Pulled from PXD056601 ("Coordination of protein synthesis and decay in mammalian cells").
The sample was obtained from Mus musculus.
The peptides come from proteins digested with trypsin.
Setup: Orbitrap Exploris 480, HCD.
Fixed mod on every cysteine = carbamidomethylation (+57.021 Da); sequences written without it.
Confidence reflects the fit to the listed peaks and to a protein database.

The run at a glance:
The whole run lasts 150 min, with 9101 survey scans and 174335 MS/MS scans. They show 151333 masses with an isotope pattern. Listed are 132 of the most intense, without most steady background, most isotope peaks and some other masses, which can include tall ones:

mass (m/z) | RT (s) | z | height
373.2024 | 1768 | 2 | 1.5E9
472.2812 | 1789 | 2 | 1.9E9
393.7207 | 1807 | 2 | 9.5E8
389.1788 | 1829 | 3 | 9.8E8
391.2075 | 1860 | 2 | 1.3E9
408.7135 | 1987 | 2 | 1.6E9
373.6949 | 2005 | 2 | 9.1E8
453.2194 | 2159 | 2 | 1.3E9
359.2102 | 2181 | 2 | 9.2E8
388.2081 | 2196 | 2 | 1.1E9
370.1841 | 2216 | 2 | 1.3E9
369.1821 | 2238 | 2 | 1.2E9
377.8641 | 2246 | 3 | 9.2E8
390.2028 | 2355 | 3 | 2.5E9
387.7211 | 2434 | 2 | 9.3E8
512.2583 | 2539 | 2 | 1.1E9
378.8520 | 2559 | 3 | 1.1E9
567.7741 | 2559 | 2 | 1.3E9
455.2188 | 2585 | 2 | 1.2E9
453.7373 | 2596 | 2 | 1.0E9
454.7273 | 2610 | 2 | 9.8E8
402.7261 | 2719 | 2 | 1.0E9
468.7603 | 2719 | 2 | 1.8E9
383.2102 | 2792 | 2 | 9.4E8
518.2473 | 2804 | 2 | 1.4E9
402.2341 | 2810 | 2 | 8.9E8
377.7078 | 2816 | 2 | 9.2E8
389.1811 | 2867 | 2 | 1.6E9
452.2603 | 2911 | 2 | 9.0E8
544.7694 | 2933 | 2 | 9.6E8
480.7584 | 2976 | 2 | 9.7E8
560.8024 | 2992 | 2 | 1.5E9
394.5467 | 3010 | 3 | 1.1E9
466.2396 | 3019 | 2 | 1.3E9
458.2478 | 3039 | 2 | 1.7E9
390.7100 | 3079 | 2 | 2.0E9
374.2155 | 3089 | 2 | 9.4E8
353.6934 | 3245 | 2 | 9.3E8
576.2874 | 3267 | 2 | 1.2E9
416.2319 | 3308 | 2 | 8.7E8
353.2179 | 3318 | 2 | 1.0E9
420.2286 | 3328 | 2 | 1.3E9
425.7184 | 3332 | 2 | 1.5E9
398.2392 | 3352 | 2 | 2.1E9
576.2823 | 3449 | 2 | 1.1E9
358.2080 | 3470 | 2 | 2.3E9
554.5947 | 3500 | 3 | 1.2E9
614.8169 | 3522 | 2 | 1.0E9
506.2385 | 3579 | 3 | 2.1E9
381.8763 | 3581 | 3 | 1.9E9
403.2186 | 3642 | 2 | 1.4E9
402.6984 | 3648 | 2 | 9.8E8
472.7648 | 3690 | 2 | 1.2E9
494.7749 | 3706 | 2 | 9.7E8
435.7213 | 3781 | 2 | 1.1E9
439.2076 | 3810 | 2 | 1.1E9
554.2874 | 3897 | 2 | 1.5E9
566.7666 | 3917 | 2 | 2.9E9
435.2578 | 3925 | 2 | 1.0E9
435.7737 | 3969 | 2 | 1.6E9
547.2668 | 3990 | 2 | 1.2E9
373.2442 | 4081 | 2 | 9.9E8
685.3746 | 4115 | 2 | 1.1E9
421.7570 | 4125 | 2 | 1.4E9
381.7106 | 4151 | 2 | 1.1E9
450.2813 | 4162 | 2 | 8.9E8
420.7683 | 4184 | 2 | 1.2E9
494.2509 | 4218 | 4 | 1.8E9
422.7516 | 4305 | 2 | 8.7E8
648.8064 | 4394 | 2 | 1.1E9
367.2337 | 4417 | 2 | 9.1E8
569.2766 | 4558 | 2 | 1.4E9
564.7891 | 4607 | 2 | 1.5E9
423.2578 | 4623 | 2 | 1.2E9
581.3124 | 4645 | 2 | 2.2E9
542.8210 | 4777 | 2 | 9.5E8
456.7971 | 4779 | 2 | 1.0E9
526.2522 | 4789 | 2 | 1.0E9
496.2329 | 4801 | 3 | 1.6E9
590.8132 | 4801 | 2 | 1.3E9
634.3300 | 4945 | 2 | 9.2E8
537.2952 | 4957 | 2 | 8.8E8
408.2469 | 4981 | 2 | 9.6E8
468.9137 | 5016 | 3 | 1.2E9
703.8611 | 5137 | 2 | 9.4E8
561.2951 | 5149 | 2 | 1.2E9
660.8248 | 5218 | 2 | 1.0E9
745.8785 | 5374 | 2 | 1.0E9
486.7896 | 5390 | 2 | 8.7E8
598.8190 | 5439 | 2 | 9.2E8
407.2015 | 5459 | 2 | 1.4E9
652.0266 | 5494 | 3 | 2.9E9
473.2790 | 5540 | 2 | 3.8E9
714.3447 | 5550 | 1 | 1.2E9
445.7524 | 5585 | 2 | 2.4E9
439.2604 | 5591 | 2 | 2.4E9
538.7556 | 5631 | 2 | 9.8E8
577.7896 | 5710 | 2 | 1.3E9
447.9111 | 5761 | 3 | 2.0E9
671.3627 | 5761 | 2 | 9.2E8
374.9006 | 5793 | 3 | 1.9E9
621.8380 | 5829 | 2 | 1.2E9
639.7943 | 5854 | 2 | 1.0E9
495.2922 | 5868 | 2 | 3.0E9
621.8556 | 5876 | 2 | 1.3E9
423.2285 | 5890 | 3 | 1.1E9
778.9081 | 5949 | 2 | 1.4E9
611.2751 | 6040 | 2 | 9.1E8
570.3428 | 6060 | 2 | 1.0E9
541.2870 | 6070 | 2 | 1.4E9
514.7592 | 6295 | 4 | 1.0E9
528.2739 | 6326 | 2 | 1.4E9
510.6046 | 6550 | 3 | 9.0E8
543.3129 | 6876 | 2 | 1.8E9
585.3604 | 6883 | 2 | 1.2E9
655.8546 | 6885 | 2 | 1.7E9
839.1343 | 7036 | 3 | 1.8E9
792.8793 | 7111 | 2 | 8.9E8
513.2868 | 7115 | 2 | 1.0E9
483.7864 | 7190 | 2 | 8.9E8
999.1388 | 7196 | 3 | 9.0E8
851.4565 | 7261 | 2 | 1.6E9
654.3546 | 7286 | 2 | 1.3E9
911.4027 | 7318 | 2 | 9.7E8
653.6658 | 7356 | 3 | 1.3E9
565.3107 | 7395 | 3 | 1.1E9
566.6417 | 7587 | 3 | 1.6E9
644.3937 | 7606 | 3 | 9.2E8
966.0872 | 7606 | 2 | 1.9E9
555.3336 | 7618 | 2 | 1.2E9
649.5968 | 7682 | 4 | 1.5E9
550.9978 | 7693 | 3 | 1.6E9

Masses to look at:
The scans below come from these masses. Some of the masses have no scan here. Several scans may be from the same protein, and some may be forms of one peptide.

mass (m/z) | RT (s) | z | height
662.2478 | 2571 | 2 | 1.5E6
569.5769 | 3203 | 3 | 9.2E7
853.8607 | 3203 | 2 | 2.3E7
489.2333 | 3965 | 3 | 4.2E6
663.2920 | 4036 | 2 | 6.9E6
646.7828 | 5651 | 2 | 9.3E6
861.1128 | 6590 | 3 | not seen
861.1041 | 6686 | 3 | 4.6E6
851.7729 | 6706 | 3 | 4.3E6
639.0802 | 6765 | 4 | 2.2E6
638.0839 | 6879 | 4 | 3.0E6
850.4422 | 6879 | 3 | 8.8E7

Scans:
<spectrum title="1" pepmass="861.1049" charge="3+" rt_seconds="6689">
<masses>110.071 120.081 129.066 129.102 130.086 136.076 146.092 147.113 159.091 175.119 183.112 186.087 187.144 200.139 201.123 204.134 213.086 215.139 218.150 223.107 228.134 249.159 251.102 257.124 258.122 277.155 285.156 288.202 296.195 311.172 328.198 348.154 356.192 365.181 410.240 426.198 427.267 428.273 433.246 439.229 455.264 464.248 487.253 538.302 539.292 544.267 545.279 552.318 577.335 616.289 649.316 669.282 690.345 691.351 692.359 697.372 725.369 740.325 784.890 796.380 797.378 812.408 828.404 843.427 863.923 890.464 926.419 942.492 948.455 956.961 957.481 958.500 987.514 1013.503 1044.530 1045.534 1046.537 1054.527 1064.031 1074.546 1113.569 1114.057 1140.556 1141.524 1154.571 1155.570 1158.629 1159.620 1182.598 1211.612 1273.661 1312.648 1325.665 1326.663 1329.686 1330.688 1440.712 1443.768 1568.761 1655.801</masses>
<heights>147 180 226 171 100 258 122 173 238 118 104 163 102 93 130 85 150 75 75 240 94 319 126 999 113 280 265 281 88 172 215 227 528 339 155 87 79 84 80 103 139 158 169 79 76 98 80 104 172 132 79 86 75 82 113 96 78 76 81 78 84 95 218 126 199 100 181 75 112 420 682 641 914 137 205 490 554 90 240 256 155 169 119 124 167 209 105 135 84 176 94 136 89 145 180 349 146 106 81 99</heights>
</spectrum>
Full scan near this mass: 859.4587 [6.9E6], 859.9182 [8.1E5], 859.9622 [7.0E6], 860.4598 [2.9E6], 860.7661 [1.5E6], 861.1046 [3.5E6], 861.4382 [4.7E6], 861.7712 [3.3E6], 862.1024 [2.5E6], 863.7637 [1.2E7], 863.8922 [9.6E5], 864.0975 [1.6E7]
Match: AGQVVTIWASGAGATHSPPTDLVW(+31.99)K
ID confidence: 90%
From: Prelamin-A/C (Lmna, P48678)
What each peak is: b3 at 257.124; y8 at 987.514; b4 at 356.192; y18^2 at 956.961; y2 at 365.181; internal GQV at 285.156; y9 at 1074.546; y20^2 at 1064.031; imm. W at 159.091; y2-NH3 at 348.154; b2 at 129.066; y16^2 at 828.404; a4 at 328.198; y17^2 at 863.923; y10 at 1211.612; y1 at 147.113; y4 at 577.335; y1-H2O at 129.102; y22-NH3^2 at 1154.571; internal GQ at 186.087; y3 at 464.248; y21^2 at 1113.569; imm. H at 110.071; y13 at 1440.712; b5 at 455.264; y19^2 at 1013.503; y11 at 1312.648; internal VT at 201.123; y5 at 692.359; internal WA at 258.122; y18-NH3^2 at 948.455; internal VT-H2O at 183.112; internal TI-CO at 187.144; y1-NH3 at 130.086; y7 at 890.464; y16 at 1655.801; internal QV at 228.134; internal QV-CO at 200.139; y15 at 1568.761; y15^2 at 784.890; a5 at 427.267; b6-H2O at 538.302; internal TI at 215.139

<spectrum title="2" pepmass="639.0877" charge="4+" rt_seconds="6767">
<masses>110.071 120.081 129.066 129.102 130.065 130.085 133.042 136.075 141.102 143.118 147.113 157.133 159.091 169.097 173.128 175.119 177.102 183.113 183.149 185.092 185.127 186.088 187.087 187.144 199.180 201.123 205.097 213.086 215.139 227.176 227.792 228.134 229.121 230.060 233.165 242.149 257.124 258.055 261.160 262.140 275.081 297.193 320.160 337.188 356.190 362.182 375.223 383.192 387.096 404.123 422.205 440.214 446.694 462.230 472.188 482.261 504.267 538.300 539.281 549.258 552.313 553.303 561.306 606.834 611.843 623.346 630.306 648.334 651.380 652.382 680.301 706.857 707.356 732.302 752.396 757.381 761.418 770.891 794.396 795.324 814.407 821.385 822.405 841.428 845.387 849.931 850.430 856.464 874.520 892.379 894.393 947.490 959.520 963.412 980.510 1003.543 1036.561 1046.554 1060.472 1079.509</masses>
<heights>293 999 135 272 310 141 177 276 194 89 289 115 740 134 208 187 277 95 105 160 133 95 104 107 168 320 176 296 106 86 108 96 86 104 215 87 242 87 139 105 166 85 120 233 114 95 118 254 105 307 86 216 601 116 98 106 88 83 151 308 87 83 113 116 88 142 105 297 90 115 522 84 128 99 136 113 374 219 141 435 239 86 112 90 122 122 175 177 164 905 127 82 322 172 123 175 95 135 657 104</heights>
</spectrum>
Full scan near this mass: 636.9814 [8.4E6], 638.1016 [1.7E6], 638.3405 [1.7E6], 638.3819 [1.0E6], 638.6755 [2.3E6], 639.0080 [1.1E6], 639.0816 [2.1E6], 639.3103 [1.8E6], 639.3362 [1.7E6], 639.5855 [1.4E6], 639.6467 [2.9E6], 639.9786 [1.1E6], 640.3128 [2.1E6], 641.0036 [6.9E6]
Match: AGQVVTIWASGAGATHSPPTDLVW(+3.99)K
ID confidence: 40%
Close rivals: none of these, 60%
From: Prelamin-A/C (Lmna, P48678), if the peptide is right
What each peak is: imm. W at 159.091; y8 at 959.520; imm. H at 110.071; y1 at 147.113; y1-H2O at 129.102; internal SPPT at 383.192; b3 at 257.124; y16^2 at 814.407; y2 at 337.188; y15^2 at 770.891; y17^2 M+1 at 850.430; b6-NH3 at 539.281; y1-NH3 at 130.085; y9 at 1046.554; b2 at 129.066; y2^2 at 169.097; y13^2 M+1 at 707.356; y17^2 at 849.931; y2-NH3 at 320.160; b4 at 356.190; internal GAG at 186.088; b7-H2O at 651.380; y13^2 at 706.857; b6-H2O at 538.300

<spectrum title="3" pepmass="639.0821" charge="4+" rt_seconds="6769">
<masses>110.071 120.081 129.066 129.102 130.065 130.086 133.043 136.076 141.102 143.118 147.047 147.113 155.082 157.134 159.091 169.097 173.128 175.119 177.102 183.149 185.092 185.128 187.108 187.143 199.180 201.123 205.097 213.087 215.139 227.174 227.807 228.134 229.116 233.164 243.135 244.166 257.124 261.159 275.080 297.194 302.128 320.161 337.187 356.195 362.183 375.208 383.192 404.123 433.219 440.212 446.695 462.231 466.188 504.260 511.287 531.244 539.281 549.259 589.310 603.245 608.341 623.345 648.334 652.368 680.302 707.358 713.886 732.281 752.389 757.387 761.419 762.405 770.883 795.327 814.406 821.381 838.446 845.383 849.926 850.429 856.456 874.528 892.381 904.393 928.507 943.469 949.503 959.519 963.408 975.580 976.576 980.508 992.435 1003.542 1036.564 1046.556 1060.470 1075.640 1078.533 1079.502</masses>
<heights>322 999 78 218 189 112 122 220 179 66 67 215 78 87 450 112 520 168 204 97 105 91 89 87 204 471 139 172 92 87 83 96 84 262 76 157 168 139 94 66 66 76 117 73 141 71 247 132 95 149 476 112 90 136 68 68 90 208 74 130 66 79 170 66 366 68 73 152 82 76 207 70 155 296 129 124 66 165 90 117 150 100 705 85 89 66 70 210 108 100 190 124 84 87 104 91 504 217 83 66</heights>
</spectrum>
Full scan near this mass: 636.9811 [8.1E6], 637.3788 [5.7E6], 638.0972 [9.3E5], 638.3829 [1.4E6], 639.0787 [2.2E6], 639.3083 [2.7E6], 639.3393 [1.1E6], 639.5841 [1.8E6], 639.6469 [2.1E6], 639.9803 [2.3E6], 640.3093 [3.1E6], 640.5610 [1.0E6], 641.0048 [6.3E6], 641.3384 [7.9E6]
Match: AGQVVTIWASGAGATHSPPTDLVW(+3.99)K
ID confidence: 40%
Close rivals: none of these, 60%
From: Prelamin-A/C (Lmna, P48678), if the peptide is right
What each peak is: imm. W at 159.091; imm. H at 110.071; y1-H2O at 129.102; y1 at 147.113; y8 at 959.519; b3 at 257.124; y16^2 at 814.406; y2 at 337.187; y17^2 M+1 at 850.429; y2^2 at 169.097; y1-NH3 at 130.086; y9 at 1046.556; b6-NH3 at 539.281; y17^2 at 849.926; b2 at 129.066; y2-NH3 at 320.161; b4 at 356.195; b7-NH3 at 652.368; b8-NH3 at 838.446

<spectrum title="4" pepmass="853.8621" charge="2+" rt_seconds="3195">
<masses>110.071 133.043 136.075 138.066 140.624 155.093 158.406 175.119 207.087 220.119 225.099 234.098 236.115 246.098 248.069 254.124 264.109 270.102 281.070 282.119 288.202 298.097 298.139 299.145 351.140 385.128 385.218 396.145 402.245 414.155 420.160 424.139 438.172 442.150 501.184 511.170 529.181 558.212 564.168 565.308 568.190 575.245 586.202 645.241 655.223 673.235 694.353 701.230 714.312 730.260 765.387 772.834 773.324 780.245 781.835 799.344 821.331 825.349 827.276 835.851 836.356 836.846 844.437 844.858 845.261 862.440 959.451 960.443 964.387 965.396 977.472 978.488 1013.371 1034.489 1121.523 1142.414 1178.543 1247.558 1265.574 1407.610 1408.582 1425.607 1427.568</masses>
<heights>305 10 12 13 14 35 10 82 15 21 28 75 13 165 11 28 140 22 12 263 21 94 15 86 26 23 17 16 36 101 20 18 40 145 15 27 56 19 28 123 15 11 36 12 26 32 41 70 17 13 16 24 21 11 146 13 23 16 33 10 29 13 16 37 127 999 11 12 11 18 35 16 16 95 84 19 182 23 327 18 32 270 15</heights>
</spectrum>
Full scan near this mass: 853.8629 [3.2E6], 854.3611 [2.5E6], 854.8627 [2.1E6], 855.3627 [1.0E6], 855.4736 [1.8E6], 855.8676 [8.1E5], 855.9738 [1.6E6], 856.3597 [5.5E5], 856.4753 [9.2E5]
Match: GSHCSGSGDPAEYNLR
ID confidence: 99%
From: Prelamin-A/C (Lmna, P48678)
What each peak is: y7 at 862.440; y12 at 1265.574; imm. H at 110.071; y13 at 1425.607; b3 at 282.119; y11 at 1178.543; y14^2 at 781.835; b4 at 442.150; b3-H2O at 264.109; y4 at 565.308; a4 at 414.155; y9 at 1034.489; internal HC at 298.097; y10 at 1121.523; y1 at 175.119; b5 at 529.181; y5 at 694.353; precursor-H2O^2 at 844.858; b6 at 586.202; y3 at 402.245; y8 at 977.472; b9-H2O at 827.276; y13-NH3 at 1408.582; b7 at 673.235; a3 at 254.124; internal SH at 225.099; b5-H2O at 511.170; b7-H2O at 655.223; y14-H2O^2 at 772.834; y12-H2O at 1247.558; internal SHC at 385.128; internal HC-CO at 270.102; y2 at 288.202; y14-NH3^2 at 773.324; b12 at 1142.414; a6 at 558.212; b4-H2O at 424.139; y3-NH3 at 385.218; y7-H2O at 844.437; b11 at 1013.371; y15^2 at 825.349; y6 at 765.387; b6-H2O at 568.190; a5 at 501.184; internal PAE at 298.139; internal SH-H2O at 207.087; b8 at 730.260; imm. Y at 136.075; a7 at 645.241; y8-NH3 at 960.443; internal CS at 248.069; internal PAEYN at 575.245; y8-H2O at 959.451; imm. C(cam) at 133.043

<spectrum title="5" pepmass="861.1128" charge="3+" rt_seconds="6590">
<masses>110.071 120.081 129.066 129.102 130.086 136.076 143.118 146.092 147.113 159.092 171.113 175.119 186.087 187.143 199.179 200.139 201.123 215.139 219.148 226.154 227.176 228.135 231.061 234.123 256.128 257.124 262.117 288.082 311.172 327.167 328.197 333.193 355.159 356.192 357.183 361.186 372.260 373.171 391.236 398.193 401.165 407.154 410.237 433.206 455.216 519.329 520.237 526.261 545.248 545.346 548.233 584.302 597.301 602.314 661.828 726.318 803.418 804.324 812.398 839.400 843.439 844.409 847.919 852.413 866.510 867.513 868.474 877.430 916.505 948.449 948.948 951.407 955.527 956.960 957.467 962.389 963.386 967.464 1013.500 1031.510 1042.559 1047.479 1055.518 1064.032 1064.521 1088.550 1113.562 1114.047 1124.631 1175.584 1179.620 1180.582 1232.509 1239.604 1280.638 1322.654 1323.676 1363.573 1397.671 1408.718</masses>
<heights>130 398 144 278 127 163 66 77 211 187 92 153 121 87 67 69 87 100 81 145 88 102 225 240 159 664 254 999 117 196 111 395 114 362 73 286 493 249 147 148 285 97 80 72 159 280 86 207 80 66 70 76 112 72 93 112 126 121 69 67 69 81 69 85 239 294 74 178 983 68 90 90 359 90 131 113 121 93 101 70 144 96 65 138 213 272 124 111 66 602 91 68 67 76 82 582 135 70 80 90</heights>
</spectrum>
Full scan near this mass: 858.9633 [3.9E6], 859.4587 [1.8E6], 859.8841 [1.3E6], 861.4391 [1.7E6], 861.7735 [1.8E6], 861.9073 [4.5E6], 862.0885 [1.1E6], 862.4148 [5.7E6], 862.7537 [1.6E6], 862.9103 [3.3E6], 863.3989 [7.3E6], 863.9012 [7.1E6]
Same precursor as scan 1, but 2 min earlier. A modification may sit on another residue here, which would move the fragments between the two sites. Recurring here: scan 1's b2, b3, b4, y1, y18^2, y19^2, y20^2 and y21^2.
Match: AGQVVTIW(+31.99)ASGAGATHSPPTDLVWK
ID confidence: 90%
From: Prelamin-A/C (Lmna, P48678)
What each peak is: b3 at 257.124; y2 at 333.193; b4 at 356.192; y8 at 955.527; y1-H2O at 129.102; y1 at 147.113; imm. W at 159.092; b2 at 129.066; y9 at 1042.559; y20^2 at 1064.032; y18^2 M+1 at 957.467; imm. H at 110.071; y1-NH3 at 130.086; y16-H2O^2 at 803.418; y21^2 at 1113.562; internal GAG at 186.087; a4 at 328.197; y19^2 at 1013.500; y10 at 1179.620; y18^2 at 956.960; y13 at 1408.718; y18-NH3^2 M+1 at 948.948; internal TIW(+31.99) at 433.206; y17^2 at 847.919; y16^2 at 812.398; y18-NH3^2 at 948.449; y17-NH3^2 at 839.400; y4 at 545.346; y20-NH3^2 at 1055.518

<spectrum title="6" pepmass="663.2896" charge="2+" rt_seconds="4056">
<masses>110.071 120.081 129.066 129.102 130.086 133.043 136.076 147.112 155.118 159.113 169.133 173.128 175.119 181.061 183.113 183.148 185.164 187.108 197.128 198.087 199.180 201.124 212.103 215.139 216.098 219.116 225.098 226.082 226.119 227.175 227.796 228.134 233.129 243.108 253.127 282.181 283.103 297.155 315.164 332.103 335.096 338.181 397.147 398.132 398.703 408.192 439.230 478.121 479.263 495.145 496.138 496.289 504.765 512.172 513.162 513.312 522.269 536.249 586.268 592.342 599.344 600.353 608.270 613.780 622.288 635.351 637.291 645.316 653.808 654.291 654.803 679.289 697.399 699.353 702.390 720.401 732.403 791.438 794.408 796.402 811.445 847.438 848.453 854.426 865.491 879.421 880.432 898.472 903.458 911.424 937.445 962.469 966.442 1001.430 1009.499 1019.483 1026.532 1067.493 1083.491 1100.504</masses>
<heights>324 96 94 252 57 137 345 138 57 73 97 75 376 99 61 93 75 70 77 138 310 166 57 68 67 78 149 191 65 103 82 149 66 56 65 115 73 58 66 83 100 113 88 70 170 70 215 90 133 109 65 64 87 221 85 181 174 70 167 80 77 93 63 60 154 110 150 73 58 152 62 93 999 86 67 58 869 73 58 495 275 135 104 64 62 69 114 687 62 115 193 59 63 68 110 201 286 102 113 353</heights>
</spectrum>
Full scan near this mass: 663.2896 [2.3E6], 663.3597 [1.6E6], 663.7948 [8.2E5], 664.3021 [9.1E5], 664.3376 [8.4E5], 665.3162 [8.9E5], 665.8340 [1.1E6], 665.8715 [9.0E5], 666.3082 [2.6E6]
Match: QNGDDPLM(+15.99)TYR
ID confidence: 99%
From: Prelamin-A/C (Lmna, P48678)
What each peak is: y6-CH4SO at 732.403; y6 at 796.402; y1 at 175.119; imm. Y at 136.076; b5-H2O at 512.172; y3 at 439.230; y9-CH4SO at 1019.483; b2-NH3 at 226.082; y4-CH4SO at 522.269; y6^2 at 398.703; y4 at 586.268; internal PLM(+15.99)TY at 622.288; precursor-H2O^2 at 654.291; b2-H2O at 225.098; y7 at 911.424; y2 at 338.181; y9 at 1083.491; y5-CH4SO at 635.351; b4-H2O at 397.147; y5 at 699.353; b5-NH3 at 513.162; b3-NH3 at 283.103; b4-NH3 at 398.132; b2 at 243.108
Likely also present: IIYGGSVTGATCK [z=2] - y1 at 147.112; b2 at 227.175; y3 at 408.192; y5 at 536.249; b9 at 848.453; y10 at 937.445; y11 at 1100.504

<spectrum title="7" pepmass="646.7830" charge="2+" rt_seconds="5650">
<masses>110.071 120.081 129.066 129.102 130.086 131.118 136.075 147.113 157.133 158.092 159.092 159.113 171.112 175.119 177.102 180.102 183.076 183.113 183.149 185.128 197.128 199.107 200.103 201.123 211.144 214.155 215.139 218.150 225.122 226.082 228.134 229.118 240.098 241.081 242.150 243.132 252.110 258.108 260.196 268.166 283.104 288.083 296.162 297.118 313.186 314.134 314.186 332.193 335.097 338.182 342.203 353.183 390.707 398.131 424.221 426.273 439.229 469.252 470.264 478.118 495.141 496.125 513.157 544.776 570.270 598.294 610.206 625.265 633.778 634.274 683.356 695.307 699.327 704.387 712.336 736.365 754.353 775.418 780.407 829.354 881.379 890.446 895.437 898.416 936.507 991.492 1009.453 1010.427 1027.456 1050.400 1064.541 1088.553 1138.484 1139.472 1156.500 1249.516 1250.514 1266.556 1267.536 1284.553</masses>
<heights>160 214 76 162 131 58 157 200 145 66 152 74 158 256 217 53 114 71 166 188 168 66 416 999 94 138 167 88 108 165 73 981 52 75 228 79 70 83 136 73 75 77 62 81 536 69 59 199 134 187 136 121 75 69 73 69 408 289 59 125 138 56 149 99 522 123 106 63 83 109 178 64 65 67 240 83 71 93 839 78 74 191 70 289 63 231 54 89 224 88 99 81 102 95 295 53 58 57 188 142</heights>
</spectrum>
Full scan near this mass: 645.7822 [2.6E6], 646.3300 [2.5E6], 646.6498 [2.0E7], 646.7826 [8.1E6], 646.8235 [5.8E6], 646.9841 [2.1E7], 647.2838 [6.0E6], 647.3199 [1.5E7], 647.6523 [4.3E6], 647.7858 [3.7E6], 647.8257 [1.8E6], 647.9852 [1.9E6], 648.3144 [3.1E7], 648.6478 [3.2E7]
Relative to scan 6, the neutral mass is about 33.01 Da lighter. Shared peaks include scan 6's y1, y2 and y3.
Match: (-17.03)-QNGDDPLMTYR
ID confidence: 99%
From: Prelamin-A/C (Lmna, P48678)
What each peak is: y6 at 780.407; y4 at 570.270; y3 at 439.229; y1 at 175.119; y2 at 338.182; y5 at 683.356; b2 at 226.082; imm. Y at 136.075; b5 at 513.157; b5-H2O at 495.141; b6 at 610.206; internal GDD at 288.083; y6^2 at 390.707; b3 at 283.104; y7 at 895.437; b4 at 398.131; y1-NH3 at 158.092; b5-NH3 at 496.125
Likely also present: GFPTDATLDDIK [z=2] - y1 at 147.113; y2 at 260.196; y6 at 704.387; y7 at 775.418; y8 at 890.446; y9 at 991.492; y10 at 1088.553

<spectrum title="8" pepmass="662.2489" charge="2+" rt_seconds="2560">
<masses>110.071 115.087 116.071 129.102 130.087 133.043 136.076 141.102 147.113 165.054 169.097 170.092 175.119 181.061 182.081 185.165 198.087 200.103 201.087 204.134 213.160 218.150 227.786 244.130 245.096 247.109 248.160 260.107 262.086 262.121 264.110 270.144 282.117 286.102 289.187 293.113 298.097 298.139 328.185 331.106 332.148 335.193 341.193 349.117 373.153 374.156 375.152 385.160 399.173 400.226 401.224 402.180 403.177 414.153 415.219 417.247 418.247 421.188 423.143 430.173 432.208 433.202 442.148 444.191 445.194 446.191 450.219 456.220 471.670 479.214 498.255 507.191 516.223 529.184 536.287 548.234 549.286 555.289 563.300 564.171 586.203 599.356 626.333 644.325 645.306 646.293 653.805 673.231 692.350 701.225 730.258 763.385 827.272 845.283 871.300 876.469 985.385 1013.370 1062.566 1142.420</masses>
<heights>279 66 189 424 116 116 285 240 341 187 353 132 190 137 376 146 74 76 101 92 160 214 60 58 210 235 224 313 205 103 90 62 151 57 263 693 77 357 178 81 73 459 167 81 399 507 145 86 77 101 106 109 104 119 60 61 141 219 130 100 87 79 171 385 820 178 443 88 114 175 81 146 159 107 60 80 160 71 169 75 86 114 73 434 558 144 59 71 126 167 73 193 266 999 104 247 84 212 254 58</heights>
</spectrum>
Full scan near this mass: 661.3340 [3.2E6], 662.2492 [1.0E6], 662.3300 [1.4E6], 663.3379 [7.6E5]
Relative to scan 4, this peptide measures about 383.23 Da lighter. Recurring here: scan 4's b3, b4, b5, b6, b7, b8, b11 and b12. Moved by the same mass: that scan's y4 to 182.081 (y1 here), y7 to 479.214 (y4 here).
Match: GSHCSGSGDPAEY
ID confidence: 99%
From: Prelamin-A/C (Lmna, P48678)
What each peak is: b9 at 845.283; y2-H2O at 293.113; y1 at 182.081; internal PAE at 298.139; imm. Y at 136.076; imm. H at 110.071; b9-H2O at 827.272; b11 at 1013.370; y4 at 479.214; b4 at 442.148; b3 at 282.117; b11^2 at 507.191; b9^2 at 423.143; a4 at 414.153; imm. C(cam) at 133.043; b10^2 at 471.670; b5 at 529.184; b3-H2O at 264.110; b6 at 586.203; a11 at 985.385; b8 at 730.258; b7 at 673.231; b12 at 1142.420

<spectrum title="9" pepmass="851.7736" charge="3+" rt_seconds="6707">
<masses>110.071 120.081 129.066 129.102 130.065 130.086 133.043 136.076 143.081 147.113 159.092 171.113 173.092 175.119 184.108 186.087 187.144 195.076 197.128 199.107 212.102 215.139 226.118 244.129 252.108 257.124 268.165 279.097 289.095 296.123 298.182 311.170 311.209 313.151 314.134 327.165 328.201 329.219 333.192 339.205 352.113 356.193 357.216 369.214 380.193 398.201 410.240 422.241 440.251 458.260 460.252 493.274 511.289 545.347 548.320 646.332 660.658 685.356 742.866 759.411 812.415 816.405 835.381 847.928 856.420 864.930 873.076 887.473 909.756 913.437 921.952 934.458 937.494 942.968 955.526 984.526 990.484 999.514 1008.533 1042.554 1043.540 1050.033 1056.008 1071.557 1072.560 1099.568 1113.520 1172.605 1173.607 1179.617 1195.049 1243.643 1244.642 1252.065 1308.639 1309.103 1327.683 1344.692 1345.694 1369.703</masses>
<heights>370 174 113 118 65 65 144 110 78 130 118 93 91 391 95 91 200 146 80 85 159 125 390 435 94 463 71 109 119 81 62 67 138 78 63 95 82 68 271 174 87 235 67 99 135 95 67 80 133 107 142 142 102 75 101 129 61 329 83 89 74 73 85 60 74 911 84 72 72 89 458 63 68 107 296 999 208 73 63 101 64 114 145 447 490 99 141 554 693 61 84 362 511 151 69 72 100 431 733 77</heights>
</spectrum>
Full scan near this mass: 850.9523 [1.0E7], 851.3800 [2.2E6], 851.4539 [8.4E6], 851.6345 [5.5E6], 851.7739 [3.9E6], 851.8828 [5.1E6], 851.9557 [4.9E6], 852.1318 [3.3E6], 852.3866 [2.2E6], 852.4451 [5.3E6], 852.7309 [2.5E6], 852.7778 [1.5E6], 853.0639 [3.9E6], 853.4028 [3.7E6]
Relative to scan 1, this peptide measures about 27.99 Da lighter. Recurring here: scan 1's b2, b3, b4 and y1. Shifted by that mass, divided by the ion's charge: that scan's y18^2 to 942.968, y19^2 to 999.514, y20^2 to 1050.033, y21^2 to 1099.568.
Match: AGQVVTIW(+3.99)ASGAGATHSPPTDLVWK
ID confidence: 90%
From: Prelamin-A/C (Lmna, P48678)
What each peak is: b3 at 257.124; imm. H at 110.071; y8 at 955.526; y2 at 333.192; b4 at 356.193; y1 at 147.113; imm. W at 159.092; y1-H2O at 129.102; y20^2 at 1050.033; b2 at 129.066; y18^2 at 942.968; y9 at 1042.554; y21^2 at 1099.568; y4 at 545.347; y16^2 at 812.415; y19^2 at 999.514; y1-NH3 at 130.086; y18-NH3^2 at 934.458; y10 at 1179.617; y17^2 at 847.928

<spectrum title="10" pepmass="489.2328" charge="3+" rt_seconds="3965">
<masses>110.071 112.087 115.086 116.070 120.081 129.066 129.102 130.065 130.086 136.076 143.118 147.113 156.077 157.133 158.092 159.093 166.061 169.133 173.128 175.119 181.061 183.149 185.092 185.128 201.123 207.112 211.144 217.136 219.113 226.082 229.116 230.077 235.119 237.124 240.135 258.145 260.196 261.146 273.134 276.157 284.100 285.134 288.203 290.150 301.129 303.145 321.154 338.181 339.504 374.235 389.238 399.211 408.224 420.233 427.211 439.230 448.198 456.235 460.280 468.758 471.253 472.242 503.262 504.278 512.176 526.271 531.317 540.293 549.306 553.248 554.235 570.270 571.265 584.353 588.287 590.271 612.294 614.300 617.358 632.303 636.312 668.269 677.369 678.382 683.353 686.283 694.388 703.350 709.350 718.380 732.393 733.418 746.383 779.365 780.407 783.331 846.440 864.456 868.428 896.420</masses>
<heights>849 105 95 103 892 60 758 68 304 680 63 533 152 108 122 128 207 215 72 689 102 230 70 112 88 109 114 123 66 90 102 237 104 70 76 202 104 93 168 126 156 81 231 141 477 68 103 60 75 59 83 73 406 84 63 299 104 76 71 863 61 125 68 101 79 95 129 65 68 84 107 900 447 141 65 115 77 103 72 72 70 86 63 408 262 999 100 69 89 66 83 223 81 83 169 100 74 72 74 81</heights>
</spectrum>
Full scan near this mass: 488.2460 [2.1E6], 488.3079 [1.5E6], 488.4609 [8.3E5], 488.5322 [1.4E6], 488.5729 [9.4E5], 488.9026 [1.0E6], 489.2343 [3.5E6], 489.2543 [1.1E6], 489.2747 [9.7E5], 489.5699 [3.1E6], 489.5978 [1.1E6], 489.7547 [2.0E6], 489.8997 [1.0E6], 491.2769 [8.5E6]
Against scan 6, this peptide measures about 140.11 Da heavier. Shared peaks include scan 6's y1, y2 and y3.
Match: RQNGDDPLMTYR
ID confidence: 99%
From: Prelamin-A/C (Lmna, P48678)
What each peak is: b6 at 686.283; y4 at 570.270; y1 at 175.119; imm. Y at 136.076; b5 at 571.265; y3 at 439.230; y5 at 683.353; y6 at 780.407; y1-NH3 at 158.092; b5-NH3 at 554.235; imm. R-NH3 at 112.087; y2-NH3 at 321.154; b7 at 783.331; b6-H2O at 668.269; b5-H2O at 553.248; b8 at 896.420; b4 at 456.235; a8 at 868.428; b3 at 399.211; y2 at 338.181
Likely also present: YHFAALEK [z=2] - y1 at 147.113; y2 at 276.157; b2 at 301.129; y3 at 389.238; b3 at 448.198; y5 at 531.317; b5 at 590.271; y6 at 678.382

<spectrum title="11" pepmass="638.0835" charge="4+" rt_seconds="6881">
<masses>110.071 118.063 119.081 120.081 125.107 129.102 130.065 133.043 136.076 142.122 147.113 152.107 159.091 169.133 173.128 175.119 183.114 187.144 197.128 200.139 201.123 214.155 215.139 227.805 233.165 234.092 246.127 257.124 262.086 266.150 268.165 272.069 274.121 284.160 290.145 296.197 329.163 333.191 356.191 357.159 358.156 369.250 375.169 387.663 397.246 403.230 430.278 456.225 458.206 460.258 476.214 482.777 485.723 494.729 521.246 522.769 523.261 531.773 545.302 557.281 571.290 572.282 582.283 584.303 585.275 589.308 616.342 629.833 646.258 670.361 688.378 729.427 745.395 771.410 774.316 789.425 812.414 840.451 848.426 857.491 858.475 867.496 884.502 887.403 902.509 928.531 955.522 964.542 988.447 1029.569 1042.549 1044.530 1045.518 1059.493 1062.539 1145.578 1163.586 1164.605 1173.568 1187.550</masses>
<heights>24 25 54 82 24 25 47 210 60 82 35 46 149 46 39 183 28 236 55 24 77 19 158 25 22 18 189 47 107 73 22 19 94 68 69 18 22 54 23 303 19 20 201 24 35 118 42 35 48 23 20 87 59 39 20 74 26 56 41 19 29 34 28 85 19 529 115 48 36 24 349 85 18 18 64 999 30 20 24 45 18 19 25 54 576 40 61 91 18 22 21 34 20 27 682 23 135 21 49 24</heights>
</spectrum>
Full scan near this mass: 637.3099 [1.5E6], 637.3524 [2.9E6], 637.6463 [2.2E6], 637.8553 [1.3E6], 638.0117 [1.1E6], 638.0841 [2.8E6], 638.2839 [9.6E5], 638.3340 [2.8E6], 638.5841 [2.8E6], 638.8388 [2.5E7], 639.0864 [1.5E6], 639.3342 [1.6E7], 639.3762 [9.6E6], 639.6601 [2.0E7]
Compared with scan 9, the neutral mass is about 3.99 Da lighter. Recurring here: that scan's b3, b4, y1, y2, y8, y9 and y16^2.
Match: AGQVVTIWASGAGATHSPPTDLVWK
ID confidence: 90%
From: Prelamin-A/C (Lmna, P48678)
What each peak is: imm. W at 159.091; y8 at 955.522; y2 at 333.191; b3 at 257.124; y1 at 147.113; y16^2 at 812.414; y1-H2O at 129.102; imm. H at 110.071; b4 at 356.191; y9 at 1042.549; y7-H2O at 840.451; y7 at 858.475

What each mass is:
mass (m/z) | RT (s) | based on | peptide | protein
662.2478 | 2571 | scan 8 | GSHCSGSGDPAEY | Lmna
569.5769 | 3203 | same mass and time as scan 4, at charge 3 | GSHCSGSGDPAEYNLR | Lmna
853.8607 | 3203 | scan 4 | GSHCSGSGDPAEYNLR | Lmna
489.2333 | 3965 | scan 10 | RQNGDDPLMTYR | Lmna
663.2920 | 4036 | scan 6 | QNGDDPLM(+15.99)TYR | Lmna
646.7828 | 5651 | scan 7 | (-17.03)-QNGDDPLMTYR | Lmna
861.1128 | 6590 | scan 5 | AGQVVTIW(+31.99)ASGAGATHSPPTDLVWK | Lmna
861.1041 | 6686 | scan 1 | AGQVVTIWASGAGATHSPPTDLVW(+31.99)K | Lmna
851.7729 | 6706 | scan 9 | AGQVVTIW(+3.99)ASGAGATHSPPTDLVWK | Lmna
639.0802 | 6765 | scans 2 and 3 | AGQVVTIWASGAGATHSPPTDLVW(+3.99)K (only a guess) | Lmna, if the peptide is right
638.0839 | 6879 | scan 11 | AGQVVTIWASGAGATHSPPTDLVWK | Lmna
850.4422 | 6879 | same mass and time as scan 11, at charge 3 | AGQVVTIWASGAGATHSPPTDLVWK | Lmna

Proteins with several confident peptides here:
- Scans 1, 4, 5, 6, 7, 8, 9, 10 and 11: 5 peptides of Prelamin-A/C (Lmna, P48678). These scans cover residues 471-482, 491-515 and 569-584 of its 665 residues. Scans 2 and 3 may belong here too.